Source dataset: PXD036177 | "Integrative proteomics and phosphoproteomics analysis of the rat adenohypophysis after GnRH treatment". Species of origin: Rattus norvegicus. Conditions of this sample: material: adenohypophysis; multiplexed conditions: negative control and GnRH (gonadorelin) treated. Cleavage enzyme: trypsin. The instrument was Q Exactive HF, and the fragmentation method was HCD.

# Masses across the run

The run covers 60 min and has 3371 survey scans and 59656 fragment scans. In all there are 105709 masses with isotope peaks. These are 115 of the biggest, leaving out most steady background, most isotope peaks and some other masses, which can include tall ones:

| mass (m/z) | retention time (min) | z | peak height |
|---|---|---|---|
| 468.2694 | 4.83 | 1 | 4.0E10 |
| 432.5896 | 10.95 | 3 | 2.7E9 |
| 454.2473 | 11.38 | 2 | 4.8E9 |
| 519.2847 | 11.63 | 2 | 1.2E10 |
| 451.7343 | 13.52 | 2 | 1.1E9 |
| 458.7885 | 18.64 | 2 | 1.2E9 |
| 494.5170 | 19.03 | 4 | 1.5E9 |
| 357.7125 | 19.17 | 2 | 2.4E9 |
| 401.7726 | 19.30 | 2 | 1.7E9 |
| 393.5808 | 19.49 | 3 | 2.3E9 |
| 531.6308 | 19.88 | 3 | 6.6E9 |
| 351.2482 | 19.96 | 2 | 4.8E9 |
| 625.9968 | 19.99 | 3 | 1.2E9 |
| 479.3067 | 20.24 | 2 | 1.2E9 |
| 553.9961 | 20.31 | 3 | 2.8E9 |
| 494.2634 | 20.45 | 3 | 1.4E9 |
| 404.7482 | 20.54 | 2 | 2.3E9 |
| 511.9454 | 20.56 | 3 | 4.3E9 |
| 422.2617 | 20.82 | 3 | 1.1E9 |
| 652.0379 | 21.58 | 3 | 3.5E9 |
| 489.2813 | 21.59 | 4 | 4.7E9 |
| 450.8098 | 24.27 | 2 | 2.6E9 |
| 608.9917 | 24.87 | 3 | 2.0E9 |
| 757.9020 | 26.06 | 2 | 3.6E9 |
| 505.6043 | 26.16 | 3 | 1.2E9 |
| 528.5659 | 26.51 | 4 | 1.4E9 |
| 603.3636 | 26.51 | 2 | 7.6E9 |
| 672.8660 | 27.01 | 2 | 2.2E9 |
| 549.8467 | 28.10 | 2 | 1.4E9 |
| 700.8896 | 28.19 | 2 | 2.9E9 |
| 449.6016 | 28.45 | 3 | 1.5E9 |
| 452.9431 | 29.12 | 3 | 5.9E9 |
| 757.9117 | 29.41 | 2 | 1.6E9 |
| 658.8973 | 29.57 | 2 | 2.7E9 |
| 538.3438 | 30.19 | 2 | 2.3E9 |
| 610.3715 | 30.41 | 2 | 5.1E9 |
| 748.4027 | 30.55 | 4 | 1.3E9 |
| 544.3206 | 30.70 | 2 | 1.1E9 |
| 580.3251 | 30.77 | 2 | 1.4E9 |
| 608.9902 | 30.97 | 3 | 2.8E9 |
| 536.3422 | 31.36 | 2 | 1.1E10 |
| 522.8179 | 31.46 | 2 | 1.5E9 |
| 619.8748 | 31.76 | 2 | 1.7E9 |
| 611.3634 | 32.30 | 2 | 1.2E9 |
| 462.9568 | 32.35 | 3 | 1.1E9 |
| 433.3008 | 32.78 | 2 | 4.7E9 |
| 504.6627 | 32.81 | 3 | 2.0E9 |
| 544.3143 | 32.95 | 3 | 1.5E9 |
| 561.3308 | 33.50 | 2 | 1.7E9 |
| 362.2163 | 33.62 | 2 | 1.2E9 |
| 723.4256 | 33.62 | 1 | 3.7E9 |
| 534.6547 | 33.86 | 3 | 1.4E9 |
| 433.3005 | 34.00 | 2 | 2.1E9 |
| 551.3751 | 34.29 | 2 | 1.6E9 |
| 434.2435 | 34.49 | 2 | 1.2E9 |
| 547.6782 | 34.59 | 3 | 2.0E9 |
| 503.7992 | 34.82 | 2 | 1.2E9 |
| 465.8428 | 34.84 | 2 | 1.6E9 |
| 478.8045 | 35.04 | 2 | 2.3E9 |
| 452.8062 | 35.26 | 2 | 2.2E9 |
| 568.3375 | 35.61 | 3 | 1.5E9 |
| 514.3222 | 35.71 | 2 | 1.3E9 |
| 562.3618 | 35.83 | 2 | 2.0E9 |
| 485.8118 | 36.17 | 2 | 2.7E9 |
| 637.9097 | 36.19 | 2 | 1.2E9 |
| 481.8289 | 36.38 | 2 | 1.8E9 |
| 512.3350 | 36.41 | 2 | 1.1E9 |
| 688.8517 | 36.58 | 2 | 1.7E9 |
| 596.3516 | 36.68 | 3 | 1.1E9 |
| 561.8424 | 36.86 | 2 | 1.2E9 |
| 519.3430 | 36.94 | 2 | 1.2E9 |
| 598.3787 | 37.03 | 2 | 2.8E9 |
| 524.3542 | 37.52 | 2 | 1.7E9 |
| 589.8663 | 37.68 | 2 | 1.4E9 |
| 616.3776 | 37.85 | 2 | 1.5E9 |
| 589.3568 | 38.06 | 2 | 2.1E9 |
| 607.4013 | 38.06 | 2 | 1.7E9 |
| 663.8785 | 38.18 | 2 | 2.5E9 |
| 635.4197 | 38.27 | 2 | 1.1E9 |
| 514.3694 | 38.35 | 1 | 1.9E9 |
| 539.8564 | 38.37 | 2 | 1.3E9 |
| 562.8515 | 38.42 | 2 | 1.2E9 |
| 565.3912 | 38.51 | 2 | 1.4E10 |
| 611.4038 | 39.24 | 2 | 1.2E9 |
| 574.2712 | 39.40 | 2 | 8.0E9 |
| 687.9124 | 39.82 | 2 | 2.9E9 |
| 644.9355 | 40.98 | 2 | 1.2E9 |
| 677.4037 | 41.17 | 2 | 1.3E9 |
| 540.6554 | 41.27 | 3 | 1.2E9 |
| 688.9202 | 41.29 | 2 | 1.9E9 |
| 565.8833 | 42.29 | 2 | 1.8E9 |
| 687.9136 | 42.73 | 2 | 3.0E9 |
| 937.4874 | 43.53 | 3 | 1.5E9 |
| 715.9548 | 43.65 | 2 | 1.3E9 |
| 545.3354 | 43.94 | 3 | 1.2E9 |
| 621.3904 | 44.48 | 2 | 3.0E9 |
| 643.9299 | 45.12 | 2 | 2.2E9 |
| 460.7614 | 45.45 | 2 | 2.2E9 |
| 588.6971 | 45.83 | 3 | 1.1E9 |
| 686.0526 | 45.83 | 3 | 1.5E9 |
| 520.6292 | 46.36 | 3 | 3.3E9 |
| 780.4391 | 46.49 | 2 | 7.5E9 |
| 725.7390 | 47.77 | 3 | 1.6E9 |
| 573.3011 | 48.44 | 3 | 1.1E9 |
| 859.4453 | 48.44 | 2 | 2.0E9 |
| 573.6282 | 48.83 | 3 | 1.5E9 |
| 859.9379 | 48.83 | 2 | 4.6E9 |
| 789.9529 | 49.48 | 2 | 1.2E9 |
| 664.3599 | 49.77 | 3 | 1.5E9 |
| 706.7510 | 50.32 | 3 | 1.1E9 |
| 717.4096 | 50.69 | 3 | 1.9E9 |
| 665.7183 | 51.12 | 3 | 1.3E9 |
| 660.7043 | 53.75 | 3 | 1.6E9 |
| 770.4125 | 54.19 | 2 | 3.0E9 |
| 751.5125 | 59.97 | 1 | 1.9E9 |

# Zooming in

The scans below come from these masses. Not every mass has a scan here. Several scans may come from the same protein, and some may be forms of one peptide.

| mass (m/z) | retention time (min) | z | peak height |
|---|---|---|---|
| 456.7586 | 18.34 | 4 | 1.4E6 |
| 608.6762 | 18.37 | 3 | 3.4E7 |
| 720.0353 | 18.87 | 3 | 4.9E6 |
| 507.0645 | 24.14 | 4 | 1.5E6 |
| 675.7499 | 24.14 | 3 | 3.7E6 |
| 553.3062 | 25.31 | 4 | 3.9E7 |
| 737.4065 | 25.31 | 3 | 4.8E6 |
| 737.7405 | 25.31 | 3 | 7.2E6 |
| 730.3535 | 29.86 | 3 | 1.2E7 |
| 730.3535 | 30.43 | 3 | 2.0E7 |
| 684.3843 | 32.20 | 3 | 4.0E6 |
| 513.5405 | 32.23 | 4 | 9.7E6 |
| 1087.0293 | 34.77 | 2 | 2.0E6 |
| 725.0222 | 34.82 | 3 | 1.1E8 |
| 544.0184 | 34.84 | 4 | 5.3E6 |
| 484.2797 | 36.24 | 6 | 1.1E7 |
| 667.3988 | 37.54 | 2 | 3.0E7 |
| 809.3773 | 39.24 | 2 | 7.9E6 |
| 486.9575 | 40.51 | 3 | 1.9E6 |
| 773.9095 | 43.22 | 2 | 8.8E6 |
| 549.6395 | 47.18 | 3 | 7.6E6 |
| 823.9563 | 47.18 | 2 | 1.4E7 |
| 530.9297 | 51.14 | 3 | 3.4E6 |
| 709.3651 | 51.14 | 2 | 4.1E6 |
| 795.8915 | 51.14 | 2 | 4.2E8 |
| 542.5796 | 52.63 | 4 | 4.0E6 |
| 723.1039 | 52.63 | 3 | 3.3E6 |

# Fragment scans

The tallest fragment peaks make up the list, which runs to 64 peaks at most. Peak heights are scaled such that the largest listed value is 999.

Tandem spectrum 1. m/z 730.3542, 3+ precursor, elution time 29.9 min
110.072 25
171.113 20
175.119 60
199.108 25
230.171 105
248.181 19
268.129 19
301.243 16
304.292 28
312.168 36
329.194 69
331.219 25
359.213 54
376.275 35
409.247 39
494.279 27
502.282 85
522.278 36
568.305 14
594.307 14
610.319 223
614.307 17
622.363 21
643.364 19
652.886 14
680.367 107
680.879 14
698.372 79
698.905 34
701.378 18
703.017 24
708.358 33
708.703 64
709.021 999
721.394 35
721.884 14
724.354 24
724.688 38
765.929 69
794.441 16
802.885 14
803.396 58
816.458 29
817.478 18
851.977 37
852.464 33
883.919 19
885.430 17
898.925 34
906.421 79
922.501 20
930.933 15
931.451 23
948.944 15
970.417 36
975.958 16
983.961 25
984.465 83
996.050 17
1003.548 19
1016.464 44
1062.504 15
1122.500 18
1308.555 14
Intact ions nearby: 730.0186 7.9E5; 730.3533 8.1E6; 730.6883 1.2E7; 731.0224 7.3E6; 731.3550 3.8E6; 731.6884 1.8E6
Match: [TMT6plex]-EYWM[Oxidation]DSEGEMK[TMT6plex]PGR
Conf.: 0.99
From: Activated RNA polymerase II transcriptional coactivator p15 (Sub1, Q63396)
Ions assigned:
| m/z | ion |
|---|---|
| 175.12 | y_1 |
| 329.19 | y_3 |
| 409.25 | y_5++ |
| 1003.55 | y_7 |
| 502.28 | y_7++ |
| 610.32 | y_9++ |
| 359.21 | b_1 |
| 522.28 | b_2 |
| 708.36 | b_3 |
| 970.42 | b_5 |
| 930.93 | b_11++ |
| 312.17 | y_3-NH3 |
| 906.42 | b_5-CH4SO |
| 1122.50 | b_7-CH4SO |
| 1308.56 | b_9-CH4SO |
| 331.22 | a_1 |
| 494.28 | a_2 |
| 680.37 | a_3 |
| 709.02 | precursor-CH4SO+++ |
| 724.35 | precursor-H2O+++ |
| 230.17 | cleaved tag |
| 724.69 | precursor-H2O+++ iso1 |

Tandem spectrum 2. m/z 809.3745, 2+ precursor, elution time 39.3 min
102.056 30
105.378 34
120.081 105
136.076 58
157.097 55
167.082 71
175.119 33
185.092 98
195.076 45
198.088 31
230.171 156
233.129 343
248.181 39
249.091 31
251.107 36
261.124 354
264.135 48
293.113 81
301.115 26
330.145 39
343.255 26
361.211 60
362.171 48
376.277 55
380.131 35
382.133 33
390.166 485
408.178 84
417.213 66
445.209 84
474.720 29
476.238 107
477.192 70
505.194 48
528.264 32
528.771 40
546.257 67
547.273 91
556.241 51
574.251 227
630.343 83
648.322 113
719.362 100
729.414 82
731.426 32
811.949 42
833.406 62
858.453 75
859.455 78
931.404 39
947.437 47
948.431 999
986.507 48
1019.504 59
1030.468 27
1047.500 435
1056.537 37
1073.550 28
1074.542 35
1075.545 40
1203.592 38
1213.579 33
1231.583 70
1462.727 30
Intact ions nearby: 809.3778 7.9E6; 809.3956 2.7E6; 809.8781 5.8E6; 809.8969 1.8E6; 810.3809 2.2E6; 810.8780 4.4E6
Match: [TMT6plex]-NATNVEQSFM[Oxidation]TM
Conf.: 0.70
From: Ras-related protein Rab-1A (Rab1A, Q6NYB7), if the peptide is right
Ions assigned:
| m/z | ion |
|---|---|
| 251.11 | y_2 |
| 630.34 | b_4 |
| 729.41 | b_5 |
| 858.45 | b_6 |
| 986.51 | b_7 |
| 1073.55 | b_8 |
| 380.13 | y_3-H2O |
| 1203.59 | b_9-NH3 |
| 102.06 | imm(E) |
| 120.08 | imm(F) |
| 230.17 | cleaved tag |
| 859.46 | b_6 iso1 |

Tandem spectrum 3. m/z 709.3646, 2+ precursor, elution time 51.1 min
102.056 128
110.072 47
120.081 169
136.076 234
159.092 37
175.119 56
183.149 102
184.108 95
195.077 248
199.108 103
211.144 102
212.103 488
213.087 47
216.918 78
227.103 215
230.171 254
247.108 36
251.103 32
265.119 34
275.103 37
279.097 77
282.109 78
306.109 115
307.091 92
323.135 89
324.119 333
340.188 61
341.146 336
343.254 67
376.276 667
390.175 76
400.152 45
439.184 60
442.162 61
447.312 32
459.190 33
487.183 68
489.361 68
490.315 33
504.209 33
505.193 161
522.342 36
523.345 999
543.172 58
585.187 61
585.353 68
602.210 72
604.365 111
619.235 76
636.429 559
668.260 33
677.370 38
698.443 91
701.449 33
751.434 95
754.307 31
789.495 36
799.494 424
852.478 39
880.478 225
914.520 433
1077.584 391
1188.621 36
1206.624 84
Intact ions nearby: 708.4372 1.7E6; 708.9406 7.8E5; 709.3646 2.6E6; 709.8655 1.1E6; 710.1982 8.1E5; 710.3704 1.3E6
Match: NPEYDYLFK[TMT6plex]
Conf.: 0.99
From: Ras-related protein Rab-1A (Rab1A, Q6NYB7) (or a close relative)
Ions assigned:
| m/z | ion |
|---|---|
| 376.28 | y_1 |
| 523.35 | y_2 |
| 636.43 | y_3 |
| 799.49 | y_4 |
| 914.52 | y_5 |
| 1077.58 | y_6 |
| 1206.62 | y_7 |
| 212.10 | b_2 |
| 341.15 | b_3 |
| 504.21 | b_4 |
| 619.24 | b_5 |
| 1188.62 | y_7-H2O |
| 195.08 | b_2-NH3 |
| 323.14 | b_3-H2O |
| 324.12 | b_3-NH3 |
| 487.18 | b_4-NH3 |
| 602.21 | b_5-NH3 |
| 184.11 | a_2 |
| 199.11 | internal PE-CO |
| 227.10 | internal PE |
| 251.10 | internal YD-CO |
| 279.10 | internal YD |
| 442.16 | internal YDY |
| 505.19 | internal PEYD |
| 668.26 | internal PEYDY |
| 102.06 | imm(E) |
| 120.08 | imm(F) |
| 136.08 | imm(Y) |
| 230.17 | cleaved tag |

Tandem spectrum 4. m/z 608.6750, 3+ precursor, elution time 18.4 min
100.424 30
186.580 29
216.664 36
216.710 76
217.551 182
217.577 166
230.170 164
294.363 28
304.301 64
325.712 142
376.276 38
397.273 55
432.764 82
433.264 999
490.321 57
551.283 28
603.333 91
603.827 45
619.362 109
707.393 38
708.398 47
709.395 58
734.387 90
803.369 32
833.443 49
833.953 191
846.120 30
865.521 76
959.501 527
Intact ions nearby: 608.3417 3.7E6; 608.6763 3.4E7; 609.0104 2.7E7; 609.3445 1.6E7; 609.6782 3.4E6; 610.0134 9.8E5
Match: [TMT6plex]-YK[TMT6plex]DPQDENK[TMT6plex]
Conf.: 0.95
From: DCN1-like protein (Dcun1d1, A0A8I5ZYZ4)
Ions assigned:
| m/z | ion |
|---|---|
| 376.28 | y_1 |
| 490.32 | y_2 |
| 619.36 | y_3 |
| 734.39 | y_4 |
| 959.50 | y_6 |
| 865.52 | b_3 |
| 433.26 | b_3++ |
| 603.33 | b_6++ |
| 707.39 | y_8-H2O++ |
| 230.17 | cleaved tag |

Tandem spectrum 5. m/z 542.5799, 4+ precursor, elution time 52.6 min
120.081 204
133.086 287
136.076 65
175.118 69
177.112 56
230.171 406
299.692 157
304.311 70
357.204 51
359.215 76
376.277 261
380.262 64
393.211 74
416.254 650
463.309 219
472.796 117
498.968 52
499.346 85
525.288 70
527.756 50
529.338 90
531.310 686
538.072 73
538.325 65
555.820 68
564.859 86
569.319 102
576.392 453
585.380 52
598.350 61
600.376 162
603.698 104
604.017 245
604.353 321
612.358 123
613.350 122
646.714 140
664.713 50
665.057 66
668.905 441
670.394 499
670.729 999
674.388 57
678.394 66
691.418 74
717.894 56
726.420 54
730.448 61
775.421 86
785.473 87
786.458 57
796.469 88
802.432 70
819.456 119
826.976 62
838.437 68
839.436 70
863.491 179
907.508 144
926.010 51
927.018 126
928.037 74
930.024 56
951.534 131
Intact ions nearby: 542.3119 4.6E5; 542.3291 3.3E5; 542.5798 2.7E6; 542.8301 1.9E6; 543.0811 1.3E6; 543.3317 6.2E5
Match: [TMT6plex]-EK[TMT6plex]DILAAIAADLSK[TMT6plex] with a sodium ion in place of a proton (+21.982 Da); the site is not settled
Conf.: 0.90
From: Aldehyde dehydrogenase family 3 member A2 (Aldh3a2, P30839)
Ions assigned:
| m/z | ion |
|---|---|
| 376.28 | y_1 |
| 463.31 | y_2 |
| 576.39 | y_3 |
| 357.20 | y_4++ |
| 555.82 | y_9++ |
| 612.36 | y_10++ |
| 668.91 | y_11++ |
| 726.42 | y_12++ |
| 603.70 | y_13+++ |
| 359.22 | b_1 |
| 416.25 | b_3++ |
| 472.80 | b_4++ |
| 529.34 | b_5++ |
| 564.86 | b_6++ |
| 600.38 | b_7++ |
| 796.47 | b_11++ |
| 951.53 | y_7-NH3 |
| 538.07 | precursor-H2O++++ |
| 538.33 | precursor-NH3++++ |
| 230.17 | cleaved tag |

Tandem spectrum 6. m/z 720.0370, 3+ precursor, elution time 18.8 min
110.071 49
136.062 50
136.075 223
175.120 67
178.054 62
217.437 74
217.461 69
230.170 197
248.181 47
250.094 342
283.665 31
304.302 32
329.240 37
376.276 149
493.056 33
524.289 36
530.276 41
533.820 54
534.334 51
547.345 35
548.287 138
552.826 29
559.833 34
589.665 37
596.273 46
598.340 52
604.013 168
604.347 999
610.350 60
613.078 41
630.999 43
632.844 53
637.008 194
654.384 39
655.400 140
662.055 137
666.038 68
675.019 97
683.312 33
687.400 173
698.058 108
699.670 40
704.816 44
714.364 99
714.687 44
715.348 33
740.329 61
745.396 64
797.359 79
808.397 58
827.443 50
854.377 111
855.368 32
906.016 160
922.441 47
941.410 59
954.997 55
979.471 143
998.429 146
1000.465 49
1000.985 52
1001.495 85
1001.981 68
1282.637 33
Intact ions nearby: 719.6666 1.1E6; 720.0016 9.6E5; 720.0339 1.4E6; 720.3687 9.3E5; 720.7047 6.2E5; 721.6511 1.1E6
Match: [TMT6plex]-EK[TMT6plex]PYQC[Carbamidomethyl]NEC[Carbamidomethyl]DK[TMT6plex]
Conf.: 0.45
From: Zinc finger protein 160 (Zfp160, A0A0G2K0R0), if the peptide is right
Ions assigned:
| m/z | ion |
|---|---|
| 376.28 | y_1 |
| 552.83 | b_5++ |
| 632.84 | b_6++ |
| 714.36 | precursor-NH3+++ |
| 136.08 | imm(Y) |
| 230.17 | cleaved tag |

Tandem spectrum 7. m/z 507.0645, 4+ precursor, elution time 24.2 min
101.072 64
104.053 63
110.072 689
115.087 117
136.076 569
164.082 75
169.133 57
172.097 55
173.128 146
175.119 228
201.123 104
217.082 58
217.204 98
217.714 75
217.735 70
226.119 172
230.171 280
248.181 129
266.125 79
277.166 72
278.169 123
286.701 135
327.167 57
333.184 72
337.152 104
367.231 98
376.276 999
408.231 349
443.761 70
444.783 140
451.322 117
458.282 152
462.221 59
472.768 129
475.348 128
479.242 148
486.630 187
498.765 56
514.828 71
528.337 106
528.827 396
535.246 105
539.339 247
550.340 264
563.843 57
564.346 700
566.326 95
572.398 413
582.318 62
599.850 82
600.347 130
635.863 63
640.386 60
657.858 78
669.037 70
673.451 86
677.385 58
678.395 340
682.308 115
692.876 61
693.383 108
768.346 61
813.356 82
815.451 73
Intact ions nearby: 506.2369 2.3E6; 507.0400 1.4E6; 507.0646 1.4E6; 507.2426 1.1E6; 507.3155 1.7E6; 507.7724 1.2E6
Match: [TMT6plex]-TK[TMT6plex]AEPAAPQTPVK[TMT6plex]
Conf.: 0.99
From: Myosin light chain 6B like 1 (Myl6bl1, D3ZHA7)
Ions assigned:
| m/z | ion |
|---|---|
| 376.28 | y_1 |
| 475.35 | y_2 |
| 572.40 | y_3 |
| 286.70 | y_3++ |
| 673.45 | y_4 |
| 444.78 | b_4++ |
| 528.83 | b_6++ |
| 564.35 | b_7++ |
| 327.17 | internal PQT |
| 101.07 | imm(Q) |
| 230.17 | cleaved tag |

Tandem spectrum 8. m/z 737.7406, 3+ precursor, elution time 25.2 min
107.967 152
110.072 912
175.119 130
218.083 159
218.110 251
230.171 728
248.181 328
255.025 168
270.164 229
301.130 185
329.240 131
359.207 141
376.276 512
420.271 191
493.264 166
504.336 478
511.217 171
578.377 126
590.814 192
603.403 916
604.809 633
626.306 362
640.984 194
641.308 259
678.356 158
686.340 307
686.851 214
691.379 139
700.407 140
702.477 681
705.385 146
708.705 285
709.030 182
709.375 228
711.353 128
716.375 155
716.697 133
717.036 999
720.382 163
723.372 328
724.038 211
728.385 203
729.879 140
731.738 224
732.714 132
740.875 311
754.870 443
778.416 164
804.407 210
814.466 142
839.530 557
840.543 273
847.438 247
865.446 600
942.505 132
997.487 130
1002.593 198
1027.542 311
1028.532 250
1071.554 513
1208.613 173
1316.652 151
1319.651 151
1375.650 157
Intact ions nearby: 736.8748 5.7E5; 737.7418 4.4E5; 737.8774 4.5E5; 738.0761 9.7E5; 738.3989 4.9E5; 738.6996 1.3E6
Match: [TMT6plex]-VLEENQEHYHVVQK[TMT6plex] with an M+1 precursor
Conf.: 0.99
From: Nuclear pore complex protein Nup107 (Nup107, P52590)
Ions assigned:
| m/z | ion |
|---|---|
| 376.28 | y_1 |
| 504.34 | y_2 |
| 603.40 | y_3 |
| 702.48 | y_4 |
| 839.53 | y_5 |
| 420.27 | y_5++ |
| 1002.59 | y_6 |
| 329.24 | b_1 |
| 700.41 | b_4 |
| 942.51 | b_6 |
| 1071.55 | b_7 |
| 1208.61 | b_8 |
| 604.81 | b_8++ |
| 686.34 | b_9++ |
| 754.87 | b_10++ |
| 804.41 | b_11++ |
| 731.74 | precursor-NH3+++ |
| 301.13 | internal HY |
| 110.07 | imm(H) |
| 230.17 | cleaved tag |

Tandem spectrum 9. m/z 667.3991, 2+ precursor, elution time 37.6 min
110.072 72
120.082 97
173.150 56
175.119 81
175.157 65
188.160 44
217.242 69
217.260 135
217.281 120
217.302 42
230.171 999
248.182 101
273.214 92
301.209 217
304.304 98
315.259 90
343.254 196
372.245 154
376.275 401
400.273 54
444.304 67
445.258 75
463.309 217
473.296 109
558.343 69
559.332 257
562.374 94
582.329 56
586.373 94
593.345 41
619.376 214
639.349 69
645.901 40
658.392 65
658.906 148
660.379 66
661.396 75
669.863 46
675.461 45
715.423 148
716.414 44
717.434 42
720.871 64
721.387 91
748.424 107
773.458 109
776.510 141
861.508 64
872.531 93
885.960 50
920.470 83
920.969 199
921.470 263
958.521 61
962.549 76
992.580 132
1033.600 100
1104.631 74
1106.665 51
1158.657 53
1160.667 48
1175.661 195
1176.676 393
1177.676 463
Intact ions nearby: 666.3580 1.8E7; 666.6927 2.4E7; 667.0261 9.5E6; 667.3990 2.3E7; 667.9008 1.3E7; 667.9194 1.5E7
Match: [TMT6plex]-AATLEGWK[TMT6plex]
Conf.: 0.99
From: Nuclear pore complex protein Nup107 (Nup107, P52590)
Ions assigned:
| m/z | ion |
|---|---|
| 376.28 | y_1 |
| 619.38 | y_3 |
| 748.42 | y_4 |
| 861.51 | y_5 |
| 962.55 | y_6 |
| 1033.60 | y_7 |
| 301.21 | b_1 |
| 372.25 | b_2 |
| 473.30 | b_3 |
| 586.37 | b_4 |
| 715.42 | b_5 |
| 958.52 | b_7 |
| 273.21 | a_1 |
| 658.39 | precursor-H2O++ |
| 230.17 | cleaved tag |

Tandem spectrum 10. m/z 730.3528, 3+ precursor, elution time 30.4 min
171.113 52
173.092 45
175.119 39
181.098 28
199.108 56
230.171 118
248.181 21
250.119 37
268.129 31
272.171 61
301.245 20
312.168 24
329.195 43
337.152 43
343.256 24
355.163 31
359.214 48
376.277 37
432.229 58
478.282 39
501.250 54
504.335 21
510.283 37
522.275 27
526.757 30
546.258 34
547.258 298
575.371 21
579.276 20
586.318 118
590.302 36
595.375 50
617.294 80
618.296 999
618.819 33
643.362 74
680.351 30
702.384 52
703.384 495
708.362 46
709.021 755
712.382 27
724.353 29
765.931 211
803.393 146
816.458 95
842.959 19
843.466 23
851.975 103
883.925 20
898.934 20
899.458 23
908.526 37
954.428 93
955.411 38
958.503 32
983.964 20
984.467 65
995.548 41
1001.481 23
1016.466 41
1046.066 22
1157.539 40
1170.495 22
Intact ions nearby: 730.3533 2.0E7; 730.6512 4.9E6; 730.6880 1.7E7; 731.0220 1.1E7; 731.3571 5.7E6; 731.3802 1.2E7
Same precursor as scan 1. A modification may sit on another residue here, which would move the fragments between the two sites. Shared peaks include scan 1's b_1, b_2, b_3, y_1 and y_3.
Match: [TMT6plex]-EYWMDSEGEM[Oxidation]K[TMT6plex]PGR
Conf.: 0.90
From: Activated RNA polymerase II transcriptional coactivator p15 (Sub1, Q63396)
Ions assigned:
| m/z | ion |
|---|---|
| 175.12 | y_1 |
| 329.20 | y_3 |
| 510.28 | y_7++ |
| 359.21 | b_1 |
| 522.28 | b_2 |
| 708.36 | b_3 |
| 954.43 | b_5 |
| 1170.50 | b_7 |
| 312.17 | y_3-NH3 |
| 816.46 | y_5-NH3 |
| 478.28 | y_7-CH4SO++ |
| 680.35 | a_3 |
| 709.02 | precursor-CH4SO+++ |
| 724.35 | precursor-H2O+++ |
| 230.17 | cleaved tag |

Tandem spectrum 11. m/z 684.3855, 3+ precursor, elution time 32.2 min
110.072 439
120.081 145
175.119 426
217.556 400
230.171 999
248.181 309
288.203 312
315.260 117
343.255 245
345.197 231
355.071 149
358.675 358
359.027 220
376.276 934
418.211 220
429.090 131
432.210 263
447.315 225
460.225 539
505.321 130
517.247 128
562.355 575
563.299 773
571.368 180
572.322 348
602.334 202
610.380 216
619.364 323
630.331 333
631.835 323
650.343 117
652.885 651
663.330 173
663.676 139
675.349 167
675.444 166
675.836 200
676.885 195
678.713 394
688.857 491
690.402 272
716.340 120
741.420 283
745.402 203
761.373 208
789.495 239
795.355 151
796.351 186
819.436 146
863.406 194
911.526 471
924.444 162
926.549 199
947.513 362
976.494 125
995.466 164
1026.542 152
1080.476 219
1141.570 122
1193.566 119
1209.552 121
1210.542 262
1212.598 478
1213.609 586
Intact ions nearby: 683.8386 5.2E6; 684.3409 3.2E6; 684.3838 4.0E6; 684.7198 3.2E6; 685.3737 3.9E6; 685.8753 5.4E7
Match: [TMT6plex]-K[TMT6plex]YEMDHNIWK[TMT6plex]
Conf.: 0.99
From: Nuclear pore complex protein Nup107 (Nup107, P52590)
Ions assigned:
| m/z | ion |
|---|---|
| 376.28 | y_1 |
| 562.36 | y_2 |
| 675.44 | y_3 |
| 789.50 | y_4 |
| 926.55 | y_5 |
| 563.30 | b_5++ |
| 631.84 | b_6++ |
| 688.86 | b_7++ |
| 745.40 | b_8++ |
| 678.71 | precursor-NH3+++ |
| 110.07 | imm(H) |
| 230.17 | cleaved tag |
Apparently also in the isolation window: [TMT6plex]-HMM[Oxidation]AFIEQEANEK[TMT6plex], charge 3, m/z 684.68; its peaks: y_2 505.32, y_3 619.36, y_4 690.40, b_4 716.34, b_6 976.49

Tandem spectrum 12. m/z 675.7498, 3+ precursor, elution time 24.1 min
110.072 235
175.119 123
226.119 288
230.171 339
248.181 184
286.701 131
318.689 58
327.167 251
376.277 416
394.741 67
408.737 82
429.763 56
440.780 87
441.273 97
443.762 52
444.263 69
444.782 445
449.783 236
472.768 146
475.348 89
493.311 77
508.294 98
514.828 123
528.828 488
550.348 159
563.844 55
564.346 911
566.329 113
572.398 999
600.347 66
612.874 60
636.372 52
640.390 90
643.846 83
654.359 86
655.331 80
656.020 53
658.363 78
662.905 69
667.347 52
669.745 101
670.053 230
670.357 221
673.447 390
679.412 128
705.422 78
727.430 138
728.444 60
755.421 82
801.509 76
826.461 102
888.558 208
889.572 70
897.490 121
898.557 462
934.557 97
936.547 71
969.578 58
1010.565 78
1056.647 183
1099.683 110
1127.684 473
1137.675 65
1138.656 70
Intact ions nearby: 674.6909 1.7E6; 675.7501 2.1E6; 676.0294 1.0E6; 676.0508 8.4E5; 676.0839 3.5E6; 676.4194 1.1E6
Same neutral mass as scan 7, in a different charge state and at about the same time. The peaks in common include that scan's b_4++, b_6++, b_7++, y_1, y_2, y_3, y_3++ and y_4.
Match: [TMT6plex]-TK[TMT6plex]AEPAAPQTPVK[TMT6plex]
Conf.: 0.99
From: Myosin light chain 6B like 1 (Myl6bl1, D3ZHA7)
Ions assigned:
| m/z | ion |
|---|---|
| 376.28 | y_1 |
| 475.35 | y_2 |
| 572.40 | y_3 |
| 286.70 | y_3++ |
| 673.45 | y_4 |
| 801.51 | y_5 |
| 898.56 | y_6 |
| 449.78 | y_6++ |
| 888.56 | b_4 |
| 444.78 | b_4++ |
| 493.31 | b_5++ |
| 1056.65 | b_6 |
| 528.83 | b_6++ |
| 1127.68 | b_7 |
| 564.35 | b_7++ |
| 612.87 | b_8++ |
| 727.43 | b_10++ |
| 440.78 | y_6-H2O++ |
| 441.27 | y_6-NH3++ |
| 1099.68 | a_7 |
| 669.75 | precursor-H2O+++ |
| 226.12 | internal PQ |
| 327.17 | internal PQT |
| 230.17 | cleaved tag |

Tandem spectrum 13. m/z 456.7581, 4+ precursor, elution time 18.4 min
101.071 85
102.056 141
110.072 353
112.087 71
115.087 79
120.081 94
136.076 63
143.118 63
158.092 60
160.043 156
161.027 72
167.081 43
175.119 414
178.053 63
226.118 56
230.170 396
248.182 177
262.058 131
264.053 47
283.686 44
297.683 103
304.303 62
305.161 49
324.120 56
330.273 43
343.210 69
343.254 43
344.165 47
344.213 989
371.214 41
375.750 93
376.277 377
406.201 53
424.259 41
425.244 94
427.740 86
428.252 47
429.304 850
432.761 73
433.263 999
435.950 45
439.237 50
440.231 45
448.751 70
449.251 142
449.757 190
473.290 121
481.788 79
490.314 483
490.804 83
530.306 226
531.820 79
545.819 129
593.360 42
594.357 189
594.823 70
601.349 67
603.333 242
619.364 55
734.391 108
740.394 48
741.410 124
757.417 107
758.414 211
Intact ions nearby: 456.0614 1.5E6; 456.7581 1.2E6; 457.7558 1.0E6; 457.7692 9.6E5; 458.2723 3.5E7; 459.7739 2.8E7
Same neutral mass as scan 4, in a different charge state and at about the same time. The peaks in common include scan 4's b_3++, b_6++, y_1, y_3 and y_4.
Match: [TMT6plex]-YK[TMT6plex]DPQDENK[TMT6plex]
Conf.: 0.99
From: DCN1-like protein (Dcun1d1, A0A8I5ZYZ4)
Ions assigned:
| m/z | ion |
|---|---|
| 376.28 | y_1 |
| 619.36 | y_3 |
| 734.39 | y_4 |
| 375.75 | b_2++ |
| 433.26 | b_3++ |
| 481.79 | b_4++ |
| 545.82 | b_5++ |
| 603.33 | b_6++ |
| 473.29 | y_2-NH3 |
| 601.35 | y_3-H2O |
| 424.26 | b_3-H2O++ |
| 594.82 | b_6-NH3++ |
| 101.07 | imm(Q) |
| 102.06 | imm(E) |
| 136.08 | imm(Y) |
| 230.17 | cleaved tag |

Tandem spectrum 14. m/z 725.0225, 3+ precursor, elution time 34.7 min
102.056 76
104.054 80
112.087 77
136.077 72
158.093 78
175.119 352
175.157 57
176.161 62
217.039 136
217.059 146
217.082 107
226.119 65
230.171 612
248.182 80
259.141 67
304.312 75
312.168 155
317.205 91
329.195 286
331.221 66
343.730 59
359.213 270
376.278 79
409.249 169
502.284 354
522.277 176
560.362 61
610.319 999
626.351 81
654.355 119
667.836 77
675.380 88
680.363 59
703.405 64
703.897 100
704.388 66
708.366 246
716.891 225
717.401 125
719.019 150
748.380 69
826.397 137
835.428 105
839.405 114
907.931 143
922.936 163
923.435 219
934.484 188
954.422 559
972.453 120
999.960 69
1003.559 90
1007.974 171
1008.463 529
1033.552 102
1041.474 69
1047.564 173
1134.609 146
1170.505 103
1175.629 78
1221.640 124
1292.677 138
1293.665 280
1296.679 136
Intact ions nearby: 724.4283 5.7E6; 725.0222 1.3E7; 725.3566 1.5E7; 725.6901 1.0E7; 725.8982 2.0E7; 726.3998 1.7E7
Against scan 10, this peptide measures about 15.99 Da lighter. Shared peaks include that scan's b_1, b_2, b_3, b_5, b_7, y_1 and y_3. Moved by the same mass, divided by the ion's charge: that scan's y_7++ to 502.28.
Match: [TMT6plex]-EYWMDSEGEMK[TMT6plex]PGR
Conf.: 0.99
From: Activated RNA polymerase II transcriptional coactivator p15 (Sub1, Q63396)
Ions assigned:
| m/z | ion |
|---|---|
| 175.12 | y_1 |
| 329.20 | y_3 |
| 343.73 | y_4++ |
| 409.25 | y_5++ |
| 1003.56 | y_7 |
| 502.28 | y_7++ |
| 610.32 | y_9++ |
| 667.84 | y_10++ |
| 826.40 | y_12++ |
| 907.93 | y_13++ |
| 359.21 | b_1 |
| 522.28 | b_2 |
| 708.37 | b_3 |
| 839.41 | b_4 |
| 954.42 | b_5 |
| 1041.47 | b_6 |
| 1170.51 | b_7 |
| 922.94 | b_11++ |
| 999.96 | b_13++ |
| 158.09 | y_1-NH3 |
| 312.17 | y_3-NH3 |
| 331.22 | a_1 |
| 680.36 | a_3 |
| 719.02 | precursor-H2O+++ |
| 217.08 | internal SE |
| 102.06 | imm(E) |
| 104.05 | imm(M) |
| 112.09 | imm(R-NH3) |
| 136.08 | imm(Y) |
| 230.17 | cleaved tag |
| 923.44 | b_11++ iso1 |
Apparently also in the isolation window: [TMT6plex]-STGSWSVLQTR, charge 2, m/z 725.90; its peaks: b_7 934.48, y_9 1033.55, b_8 1047.56, b_9 1175.63

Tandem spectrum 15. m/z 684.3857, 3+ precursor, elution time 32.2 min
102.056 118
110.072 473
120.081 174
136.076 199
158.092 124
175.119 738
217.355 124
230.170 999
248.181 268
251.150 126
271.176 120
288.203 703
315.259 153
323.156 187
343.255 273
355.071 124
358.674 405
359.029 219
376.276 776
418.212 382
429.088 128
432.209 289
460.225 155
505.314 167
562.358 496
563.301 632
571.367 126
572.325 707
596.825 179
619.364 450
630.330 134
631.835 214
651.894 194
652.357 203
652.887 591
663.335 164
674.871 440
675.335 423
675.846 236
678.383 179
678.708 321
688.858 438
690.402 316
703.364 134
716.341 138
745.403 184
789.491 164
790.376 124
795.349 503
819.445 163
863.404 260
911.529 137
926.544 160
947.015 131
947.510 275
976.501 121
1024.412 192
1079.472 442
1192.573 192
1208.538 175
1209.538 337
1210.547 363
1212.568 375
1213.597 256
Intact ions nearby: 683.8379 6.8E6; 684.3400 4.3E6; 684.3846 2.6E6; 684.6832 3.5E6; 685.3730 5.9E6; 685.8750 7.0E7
Same precursor as scan 11 and at about the same time. Recurring here: that scan's b_5++, b_6++, b_7++, b_8++, y_1, y_2, y_4 and y_5.
Match: [TMT6plex]-K[TMT6plex]YEMDHNIWK[TMT6plex]
Conf.: 0.99
From: Nuclear pore complex protein Nup107 (Nup107, P52590)
Ions assigned:
| m/z | ion |
|---|---|
| 376.28 | y_1 |
| 562.36 | y_2 |
| 789.49 | y_4 |
| 926.54 | y_5 |
| 563.30 | b_5++ |
| 631.84 | b_6++ |
| 688.86 | b_7++ |
| 745.40 | b_8++ |
| 678.38 | precursor-H2O+++ |
| 678.71 | precursor-NH3+++ |
| 102.06 | imm(E) |
| 110.07 | imm(H) |
| 136.08 | imm(Y) |
| 230.17 | cleaved tag |
Apparently also in the isolation window: [TMT6plex]-LNDMSC[Carbamidomethyl]ELR, charge 2, m/z 683.84; its peaks: y_1 175.12, y_2 288.20, b_3 572.33, b_4 703.36, y_6 795.35, b_7 1079.47

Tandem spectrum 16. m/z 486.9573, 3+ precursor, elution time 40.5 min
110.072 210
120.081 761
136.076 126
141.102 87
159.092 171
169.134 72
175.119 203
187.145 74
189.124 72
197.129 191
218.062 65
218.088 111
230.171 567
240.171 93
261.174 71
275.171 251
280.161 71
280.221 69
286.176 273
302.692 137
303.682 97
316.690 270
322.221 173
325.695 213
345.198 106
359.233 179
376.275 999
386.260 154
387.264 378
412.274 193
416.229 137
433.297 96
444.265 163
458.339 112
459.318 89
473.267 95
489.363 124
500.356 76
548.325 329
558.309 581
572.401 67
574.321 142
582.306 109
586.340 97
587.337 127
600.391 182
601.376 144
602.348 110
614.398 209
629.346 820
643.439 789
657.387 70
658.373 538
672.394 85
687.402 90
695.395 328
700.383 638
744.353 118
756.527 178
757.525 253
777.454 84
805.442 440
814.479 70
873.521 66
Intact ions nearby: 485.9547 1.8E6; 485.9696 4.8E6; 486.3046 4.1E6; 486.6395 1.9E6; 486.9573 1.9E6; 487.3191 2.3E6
Match: no reliable match

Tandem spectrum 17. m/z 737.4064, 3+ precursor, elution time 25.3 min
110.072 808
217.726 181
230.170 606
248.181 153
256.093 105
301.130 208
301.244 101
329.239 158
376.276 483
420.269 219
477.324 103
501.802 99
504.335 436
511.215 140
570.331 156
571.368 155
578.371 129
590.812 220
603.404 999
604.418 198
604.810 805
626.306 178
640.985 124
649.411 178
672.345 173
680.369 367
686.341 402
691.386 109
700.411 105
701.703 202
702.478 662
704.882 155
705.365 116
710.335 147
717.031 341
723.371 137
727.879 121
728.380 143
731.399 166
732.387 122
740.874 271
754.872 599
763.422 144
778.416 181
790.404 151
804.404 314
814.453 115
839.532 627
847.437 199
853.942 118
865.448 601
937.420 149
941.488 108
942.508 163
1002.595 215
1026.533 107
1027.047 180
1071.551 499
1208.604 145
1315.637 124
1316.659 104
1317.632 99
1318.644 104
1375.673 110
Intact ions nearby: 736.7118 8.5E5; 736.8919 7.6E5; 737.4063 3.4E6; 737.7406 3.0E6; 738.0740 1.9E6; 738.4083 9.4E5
Match: [TMT6plex]-VLEENQEHYHVVQK[TMT6plex]
Conf.: 0.99
From: Nuclear pore complex protein Nup107 (Nup107, P52590)
Ions assigned:
| m/z | ion |
|---|---|
| 376.28 | y_1 |
| 504.34 | y_2 |
| 603.40 | y_3 |
| 702.48 | y_4 |
| 839.53 | y_5 |
| 420.27 | y_5++ |
| 1002.60 | y_6 |
| 501.80 | y_6++ |
| 570.33 | y_7++ |
| 941.49 | y_13++ |
| 329.24 | b_1 |
| 571.37 | b_3 |
| 700.41 | b_4 |
| 814.45 | b_5 |
| 942.51 | b_6 |
| 1071.55 | b_7 |
| 1208.60 | b_8 |
| 604.81 | b_8++ |
| 686.34 | b_9++ |
| 754.87 | b_10++ |
| 804.40 | b_11++ |
| 853.94 | b_12++ |
| 301.24 | a_1 |
| 731.40 | precursor-H2O+++ |
| 301.13 | internal HY |
| 110.07 | imm(H) |
| 230.17 | cleaved tag |

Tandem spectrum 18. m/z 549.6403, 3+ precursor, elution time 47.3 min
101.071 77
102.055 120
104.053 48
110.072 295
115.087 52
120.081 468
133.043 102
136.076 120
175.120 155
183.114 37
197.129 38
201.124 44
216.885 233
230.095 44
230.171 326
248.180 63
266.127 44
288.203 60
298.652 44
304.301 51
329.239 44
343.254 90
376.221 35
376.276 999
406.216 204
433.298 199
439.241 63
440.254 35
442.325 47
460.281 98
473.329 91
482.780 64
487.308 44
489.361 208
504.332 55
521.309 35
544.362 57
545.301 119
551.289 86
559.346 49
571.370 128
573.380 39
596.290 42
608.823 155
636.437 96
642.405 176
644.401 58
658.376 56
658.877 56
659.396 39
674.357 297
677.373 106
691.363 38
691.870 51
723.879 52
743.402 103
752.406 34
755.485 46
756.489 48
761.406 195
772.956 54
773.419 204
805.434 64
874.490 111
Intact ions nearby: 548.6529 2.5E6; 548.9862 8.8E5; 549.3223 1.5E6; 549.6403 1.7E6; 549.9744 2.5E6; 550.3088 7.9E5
Match: [TMT6plex]-VMVDSLVEQEIR
Conf.: 0.99
From: Nuclear pore complex protein Nup107 (Nup107, P52590)
Ions assigned:
| m/z | ion |
|---|---|
| 175.12 | y_1 |
| 288.20 | y_2 |
| 545.30 | y_4 |
| 674.36 | y_5 |
| 773.42 | y_6 |
| 329.24 | b_1 |
| 460.28 | b_2 |
| 559.35 | b_3 |
| 761.41 | b_5 |
| 874.49 | b_6 |
| 743.40 | b_5-H2O |
| 101.07 | imm(Q) |
| 102.06 | imm(E) |
| 104.05 | imm(M) |
| 230.17 | cleaved tag |

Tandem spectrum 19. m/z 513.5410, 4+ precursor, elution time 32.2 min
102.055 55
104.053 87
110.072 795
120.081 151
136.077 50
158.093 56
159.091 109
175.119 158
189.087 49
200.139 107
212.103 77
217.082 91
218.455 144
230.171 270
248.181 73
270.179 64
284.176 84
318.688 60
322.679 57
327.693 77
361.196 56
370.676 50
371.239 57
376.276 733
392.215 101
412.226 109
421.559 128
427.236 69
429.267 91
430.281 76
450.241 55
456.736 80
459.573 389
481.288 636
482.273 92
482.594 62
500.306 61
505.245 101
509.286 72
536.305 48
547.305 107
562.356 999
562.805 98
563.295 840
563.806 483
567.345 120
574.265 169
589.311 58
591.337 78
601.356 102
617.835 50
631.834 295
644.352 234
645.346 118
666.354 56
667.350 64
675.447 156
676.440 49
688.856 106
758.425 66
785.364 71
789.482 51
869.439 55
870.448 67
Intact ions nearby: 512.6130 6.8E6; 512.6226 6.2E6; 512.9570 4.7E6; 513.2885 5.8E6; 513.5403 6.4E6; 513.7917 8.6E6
The same neutral mass as scan 11, in a different charge state and at about the same time. Recurring here: that scan's b_6++, b_7++, y_1, y_2 and y_4.
Match: [TMT6plex]-K[TMT6plex]YEMDHNIWK[TMT6plex]
Conf.: 0.98
From: Nuclear pore complex protein Nup107 (Nup107, P52590)
Ions assigned:
| m/z | ion |
|---|---|
| 376.28 | y_1 |
| 562.36 | y_2 |
| 789.48 | y_4 |
| 631.83 | b_6++ |
| 421.56 | b_6+++ |
| 688.86 | b_7++ |
| 459.57 | b_7+++ |
| 509.29 | precursor-NH3++++ |
| 102.06 | imm(E) |
| 104.05 | imm(M) |
| 110.07 | imm(H) |
| 136.08 | imm(Y) |
| 159.09 | imm(W) |
| 230.17 | cleaved tag |

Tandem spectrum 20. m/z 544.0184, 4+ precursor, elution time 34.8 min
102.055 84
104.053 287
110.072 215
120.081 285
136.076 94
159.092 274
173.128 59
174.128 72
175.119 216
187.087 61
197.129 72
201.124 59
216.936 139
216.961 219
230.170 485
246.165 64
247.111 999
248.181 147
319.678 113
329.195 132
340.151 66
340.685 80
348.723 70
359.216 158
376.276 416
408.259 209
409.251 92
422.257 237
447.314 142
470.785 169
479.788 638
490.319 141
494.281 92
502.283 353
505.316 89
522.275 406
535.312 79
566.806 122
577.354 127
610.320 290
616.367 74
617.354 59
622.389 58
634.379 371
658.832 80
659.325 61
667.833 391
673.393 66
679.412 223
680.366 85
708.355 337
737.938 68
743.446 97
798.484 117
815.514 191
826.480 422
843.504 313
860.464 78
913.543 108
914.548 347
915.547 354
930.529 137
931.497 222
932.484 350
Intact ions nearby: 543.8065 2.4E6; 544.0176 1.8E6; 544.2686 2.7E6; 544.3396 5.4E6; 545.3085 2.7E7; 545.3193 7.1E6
Same neutral mass as scan 14, in a different charge state and at about the same time. Recurring here: scan 14's b_2, b_3, y_1, y_3, y_5++, y_7++, y_9++ and y_10++.
Match: [TMT6plex]-EYWMDSEGEMK[TMT6plex]PGR
Conf.: 0.99
From: Activated RNA polymerase II transcriptional coactivator p15 (Sub1, Q63396)
Ions assigned:
| m/z | ion |
|---|---|
| 175.12 | y_1 |
| 329.20 | y_3 |
| 409.25 | y_5++ |
| 502.28 | y_7++ |
| 566.81 | y_8++ |
| 610.32 | y_9++ |
| 667.83 | y_10++ |
| 359.22 | b_1 |
| 522.28 | b_2 |
| 708.36 | b_3 |
| 658.83 | y_10-H2O++ |
| 659.33 | y_10-NH3++ |
| 494.28 | a_2 |
| 680.37 | a_3 |
| 102.06 | imm(E) |
| 104.05 | imm(M) |
| 136.08 | imm(Y) |
| 159.09 | imm(W) |
| 230.17 | cleaved tag |

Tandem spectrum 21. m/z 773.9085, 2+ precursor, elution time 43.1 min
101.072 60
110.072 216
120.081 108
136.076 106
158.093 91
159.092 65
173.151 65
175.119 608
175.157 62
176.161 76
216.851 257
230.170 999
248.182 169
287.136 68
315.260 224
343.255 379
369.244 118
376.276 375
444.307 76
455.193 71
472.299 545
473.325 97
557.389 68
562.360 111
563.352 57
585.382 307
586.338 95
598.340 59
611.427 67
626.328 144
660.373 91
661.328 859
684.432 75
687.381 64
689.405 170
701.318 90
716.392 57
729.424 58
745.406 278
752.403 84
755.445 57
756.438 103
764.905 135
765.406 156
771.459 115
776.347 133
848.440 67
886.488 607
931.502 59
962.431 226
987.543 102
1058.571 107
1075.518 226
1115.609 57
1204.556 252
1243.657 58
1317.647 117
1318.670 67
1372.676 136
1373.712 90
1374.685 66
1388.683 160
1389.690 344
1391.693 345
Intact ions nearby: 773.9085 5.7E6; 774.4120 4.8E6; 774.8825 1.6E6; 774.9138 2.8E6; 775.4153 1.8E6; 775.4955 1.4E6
Match: [TMT6plex]-LQ[Deamidated]IWDTAGQER
Conf.: 0.60
Next best: [TMT6plex]-LQ[Deamidated]LWDTAGQER 0.30
These differ only by I and L, which have the same mass.
From: Ras-related protein Rab-1A (Rab1A, Q6NYB7) (or a close relative)
Ions assigned, assuming the first:
| m/z | ion |
|---|---|
| 175.12 | y_1 |
| 661.33 | y_6 |
| 776.35 | y_7 |
| 962.43 | y_8 |
| 1075.52 | y_9 |
| 1204.56 | y_10 |
| 343.26 | b_1 |
| 472.30 | b_2 |
| 585.38 | b_3 |
| 771.46 | b_4 |
| 886.49 | b_5 |
| 987.54 | b_6 |
| 1058.57 | b_7 |
| 1115.61 | b_8 |
| 1243.66 | b_9 |
| 1372.68 | b_10 |
| 158.09 | y_1-NH3 |
| 287.14 | y_2-NH3 |
| 315.26 | a_1 |
| 444.31 | a_2 |
| 557.39 | a_3 |
| 764.91 | precursor-H2O++ |
| 765.41 | precursor-NH3++ |
| 101.07 | imm(Q) |
| 159.09 | imm(W) |
| 230.17 | cleaved tag |

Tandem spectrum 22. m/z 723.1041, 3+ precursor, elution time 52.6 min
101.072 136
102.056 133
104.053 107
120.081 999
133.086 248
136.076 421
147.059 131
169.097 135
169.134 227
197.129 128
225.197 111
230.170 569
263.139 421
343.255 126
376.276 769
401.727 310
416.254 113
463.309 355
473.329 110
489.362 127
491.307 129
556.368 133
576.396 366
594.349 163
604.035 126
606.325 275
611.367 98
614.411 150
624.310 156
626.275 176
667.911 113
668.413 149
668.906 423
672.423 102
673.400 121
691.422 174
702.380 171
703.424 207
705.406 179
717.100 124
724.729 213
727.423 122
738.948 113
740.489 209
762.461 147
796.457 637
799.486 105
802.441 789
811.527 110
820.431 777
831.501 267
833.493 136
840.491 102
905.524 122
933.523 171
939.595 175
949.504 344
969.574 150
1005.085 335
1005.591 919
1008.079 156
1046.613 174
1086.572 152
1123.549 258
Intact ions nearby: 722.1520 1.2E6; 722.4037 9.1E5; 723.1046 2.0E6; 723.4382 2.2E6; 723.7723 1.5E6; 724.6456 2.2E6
Match: no reliable match

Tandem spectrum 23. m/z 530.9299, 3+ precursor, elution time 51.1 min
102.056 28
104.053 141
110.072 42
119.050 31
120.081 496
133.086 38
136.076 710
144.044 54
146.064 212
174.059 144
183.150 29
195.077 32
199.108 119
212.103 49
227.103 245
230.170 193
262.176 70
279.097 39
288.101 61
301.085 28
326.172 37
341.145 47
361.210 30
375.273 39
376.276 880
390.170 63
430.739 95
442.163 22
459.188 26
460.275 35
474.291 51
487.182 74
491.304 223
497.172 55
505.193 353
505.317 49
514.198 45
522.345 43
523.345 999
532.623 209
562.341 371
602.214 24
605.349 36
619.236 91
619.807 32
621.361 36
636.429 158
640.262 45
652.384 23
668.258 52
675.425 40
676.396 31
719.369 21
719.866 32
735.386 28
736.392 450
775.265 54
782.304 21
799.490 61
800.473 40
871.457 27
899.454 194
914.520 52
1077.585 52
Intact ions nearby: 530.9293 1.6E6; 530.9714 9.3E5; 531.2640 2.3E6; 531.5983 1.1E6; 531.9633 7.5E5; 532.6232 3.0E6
Relative to scan 3, the neutral mass is about 173.05 Da heavier. The peaks in common include scan 3's y_1, y_2, y_3, y_4, y_5 and y_6. Moved by the same mass: that scan's b_3 to 514.20 (b_4 here).
Match: [Acetyl]-MNPEYDYLFK[TMT6plex]
Conf.: 0.99
From: Ras-related protein Rab-1A (Rab1A, Q6NYB7) (or a close relative)
Ions assigned:
| m/z | ion |
|---|---|
| 376.28 | y_1 |
| 523.35 | y_2 |
| 262.18 | y_2++ |
| 636.43 | y_3 |
| 799.49 | y_4 |
| 914.52 | y_5 |
| 1077.59 | y_6 |
| 174.06 | b_1 |
| 288.10 | b_2 |
| 514.20 | b_4 |
| 497.17 | b_4-NH3 |
| 775.27 | b_6-NH3 |
| 146.06 | a_1 |
| 199.11 | internal PE-CO |
| 212.10 | internal NP |
| 227.10 | internal PE |
| 279.10 | internal YD |
| 341.15 | internal NPE |
| 442.16 | internal YDY |
| 505.19 | internal PEYD |
| 668.26 | internal PEYDY |
| 102.06 | imm(E) |
| 104.05 | imm(M) |
| 120.08 | imm(F) |
| 136.08 | imm(Y) |
| 230.17 | cleaved tag |

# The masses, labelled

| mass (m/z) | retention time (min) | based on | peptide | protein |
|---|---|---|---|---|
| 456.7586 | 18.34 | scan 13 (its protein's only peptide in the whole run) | [TMT6plex]-YK[TMT6plex]DPQDENK[TMT6plex] | Dcun1d1 (rests on one peptide) |
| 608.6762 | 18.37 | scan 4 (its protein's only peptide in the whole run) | [TMT6plex]-YK[TMT6plex]DPQDENK[TMT6plex] | Dcun1d1 (rests on one peptide) |
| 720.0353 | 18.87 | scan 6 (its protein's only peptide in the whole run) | [TMT6plex]-EK[TMT6plex]PYQC[Carbamidomethyl]NEC[Carbamidomethyl]DK[TMT6plex] (only a guess) | Zfp160, if the peptide is right (rests on one peptide) |
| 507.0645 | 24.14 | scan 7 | [TMT6plex]-TK[TMT6plex]AEPAAPQTPVK[TMT6plex] | Myl6bl1 |
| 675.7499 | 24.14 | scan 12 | [TMT6plex]-TK[TMT6plex]AEPAAPQTPVK[TMT6plex] | Myl6bl1 |
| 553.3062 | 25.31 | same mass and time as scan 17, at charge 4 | [TMT6plex]-VLEENQEHYHVVQK[TMT6plex] | Nup107 |
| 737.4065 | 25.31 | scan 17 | [TMT6plex]-VLEENQEHYHVVQK[TMT6plex] | Nup107 |
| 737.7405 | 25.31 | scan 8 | [TMT6plex]-VLEENQEHYHVVQK[TMT6plex] with an M+1 precursor | Nup107 |
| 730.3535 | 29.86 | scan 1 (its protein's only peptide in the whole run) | [TMT6plex]-EYWM[Oxidation]DSEGEMK[TMT6plex]PGR | Sub1 (rests on one peptide) |
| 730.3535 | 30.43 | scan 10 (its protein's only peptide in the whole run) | [TMT6plex]-EYWMDSEGEM[Oxidation]K[TMT6plex]PGR | Sub1 (rests on one peptide) |
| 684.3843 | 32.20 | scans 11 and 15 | [TMT6plex]-K[TMT6plex]YEMDHNIWK[TMT6plex] | Nup107 |
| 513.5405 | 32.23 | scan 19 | [TMT6plex]-K[TMT6plex]YEMDHNIWK[TMT6plex] | Nup107 |
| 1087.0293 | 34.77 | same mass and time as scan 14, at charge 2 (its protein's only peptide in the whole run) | [TMT6plex]-EYWMDSEGEMK[TMT6plex]PGR | Sub1 (rests on one peptide) |
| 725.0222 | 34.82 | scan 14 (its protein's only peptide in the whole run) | [TMT6plex]-EYWMDSEGEMK[TMT6plex]PGR | Sub1 (rests on one peptide) |
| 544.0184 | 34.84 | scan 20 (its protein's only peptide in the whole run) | [TMT6plex]-EYWMDSEGEMK[TMT6plex]PGR | Sub1 (rests on one peptide) |
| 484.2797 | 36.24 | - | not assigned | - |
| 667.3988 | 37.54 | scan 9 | [TMT6plex]-AATLEGWK[TMT6plex] | Nup107 |
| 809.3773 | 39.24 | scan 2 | [TMT6plex]-NATNVEQSFM[Oxidation]TM (uncertain) | Rab1A, if the peptide is right |
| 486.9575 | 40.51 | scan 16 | not assigned | - |
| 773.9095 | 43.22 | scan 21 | [TMT6plex]-LQ[Deamidated]IWDTAGQER (I or L uncertain) | Rab1A (or a close relative) |
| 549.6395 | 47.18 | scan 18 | [TMT6plex]-VMVDSLVEQEIR | Nup107 |
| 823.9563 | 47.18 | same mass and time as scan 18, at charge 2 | [TMT6plex]-VMVDSLVEQEIR | Nup107 |
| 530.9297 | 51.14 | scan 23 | [Acetyl]-MNPEYDYLFK[TMT6plex] | Rab1A (or a close relative) |
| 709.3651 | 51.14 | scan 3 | NPEYDYLFK[TMT6plex] | Rab1A (or a close relative) |
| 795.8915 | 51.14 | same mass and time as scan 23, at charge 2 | [Acetyl]-MNPEYDYLFK[TMT6plex] | Rab1A (or a close relative) |
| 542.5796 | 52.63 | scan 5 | [TMT6plex]-EK[TMT6plex]DILAAIAADLSK[TMT6plex], carrying a sodium ion in place of a proton (+21.982 Da) at an undetermined site | Aldh3a2 |
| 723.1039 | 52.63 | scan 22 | not assigned | - |

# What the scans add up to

- Scans 3, 21 and 23: 3 peptides of Ras-related protein Rab-1A (Rab1A, Q6NYB7). These scans cover residues 4-13 and 62-72 of its 205 residues. Each could also come from a close relative. Scan 2 may belong here too.
- Scans 8, 9, 11, 15, 17, 18 and 19: 4 peptides of Nuclear pore complex protein Nup107 (Nup107, P52590). These scans cover residues 376-383, 456-467, 505-518 and 795-804 of its 926 residues.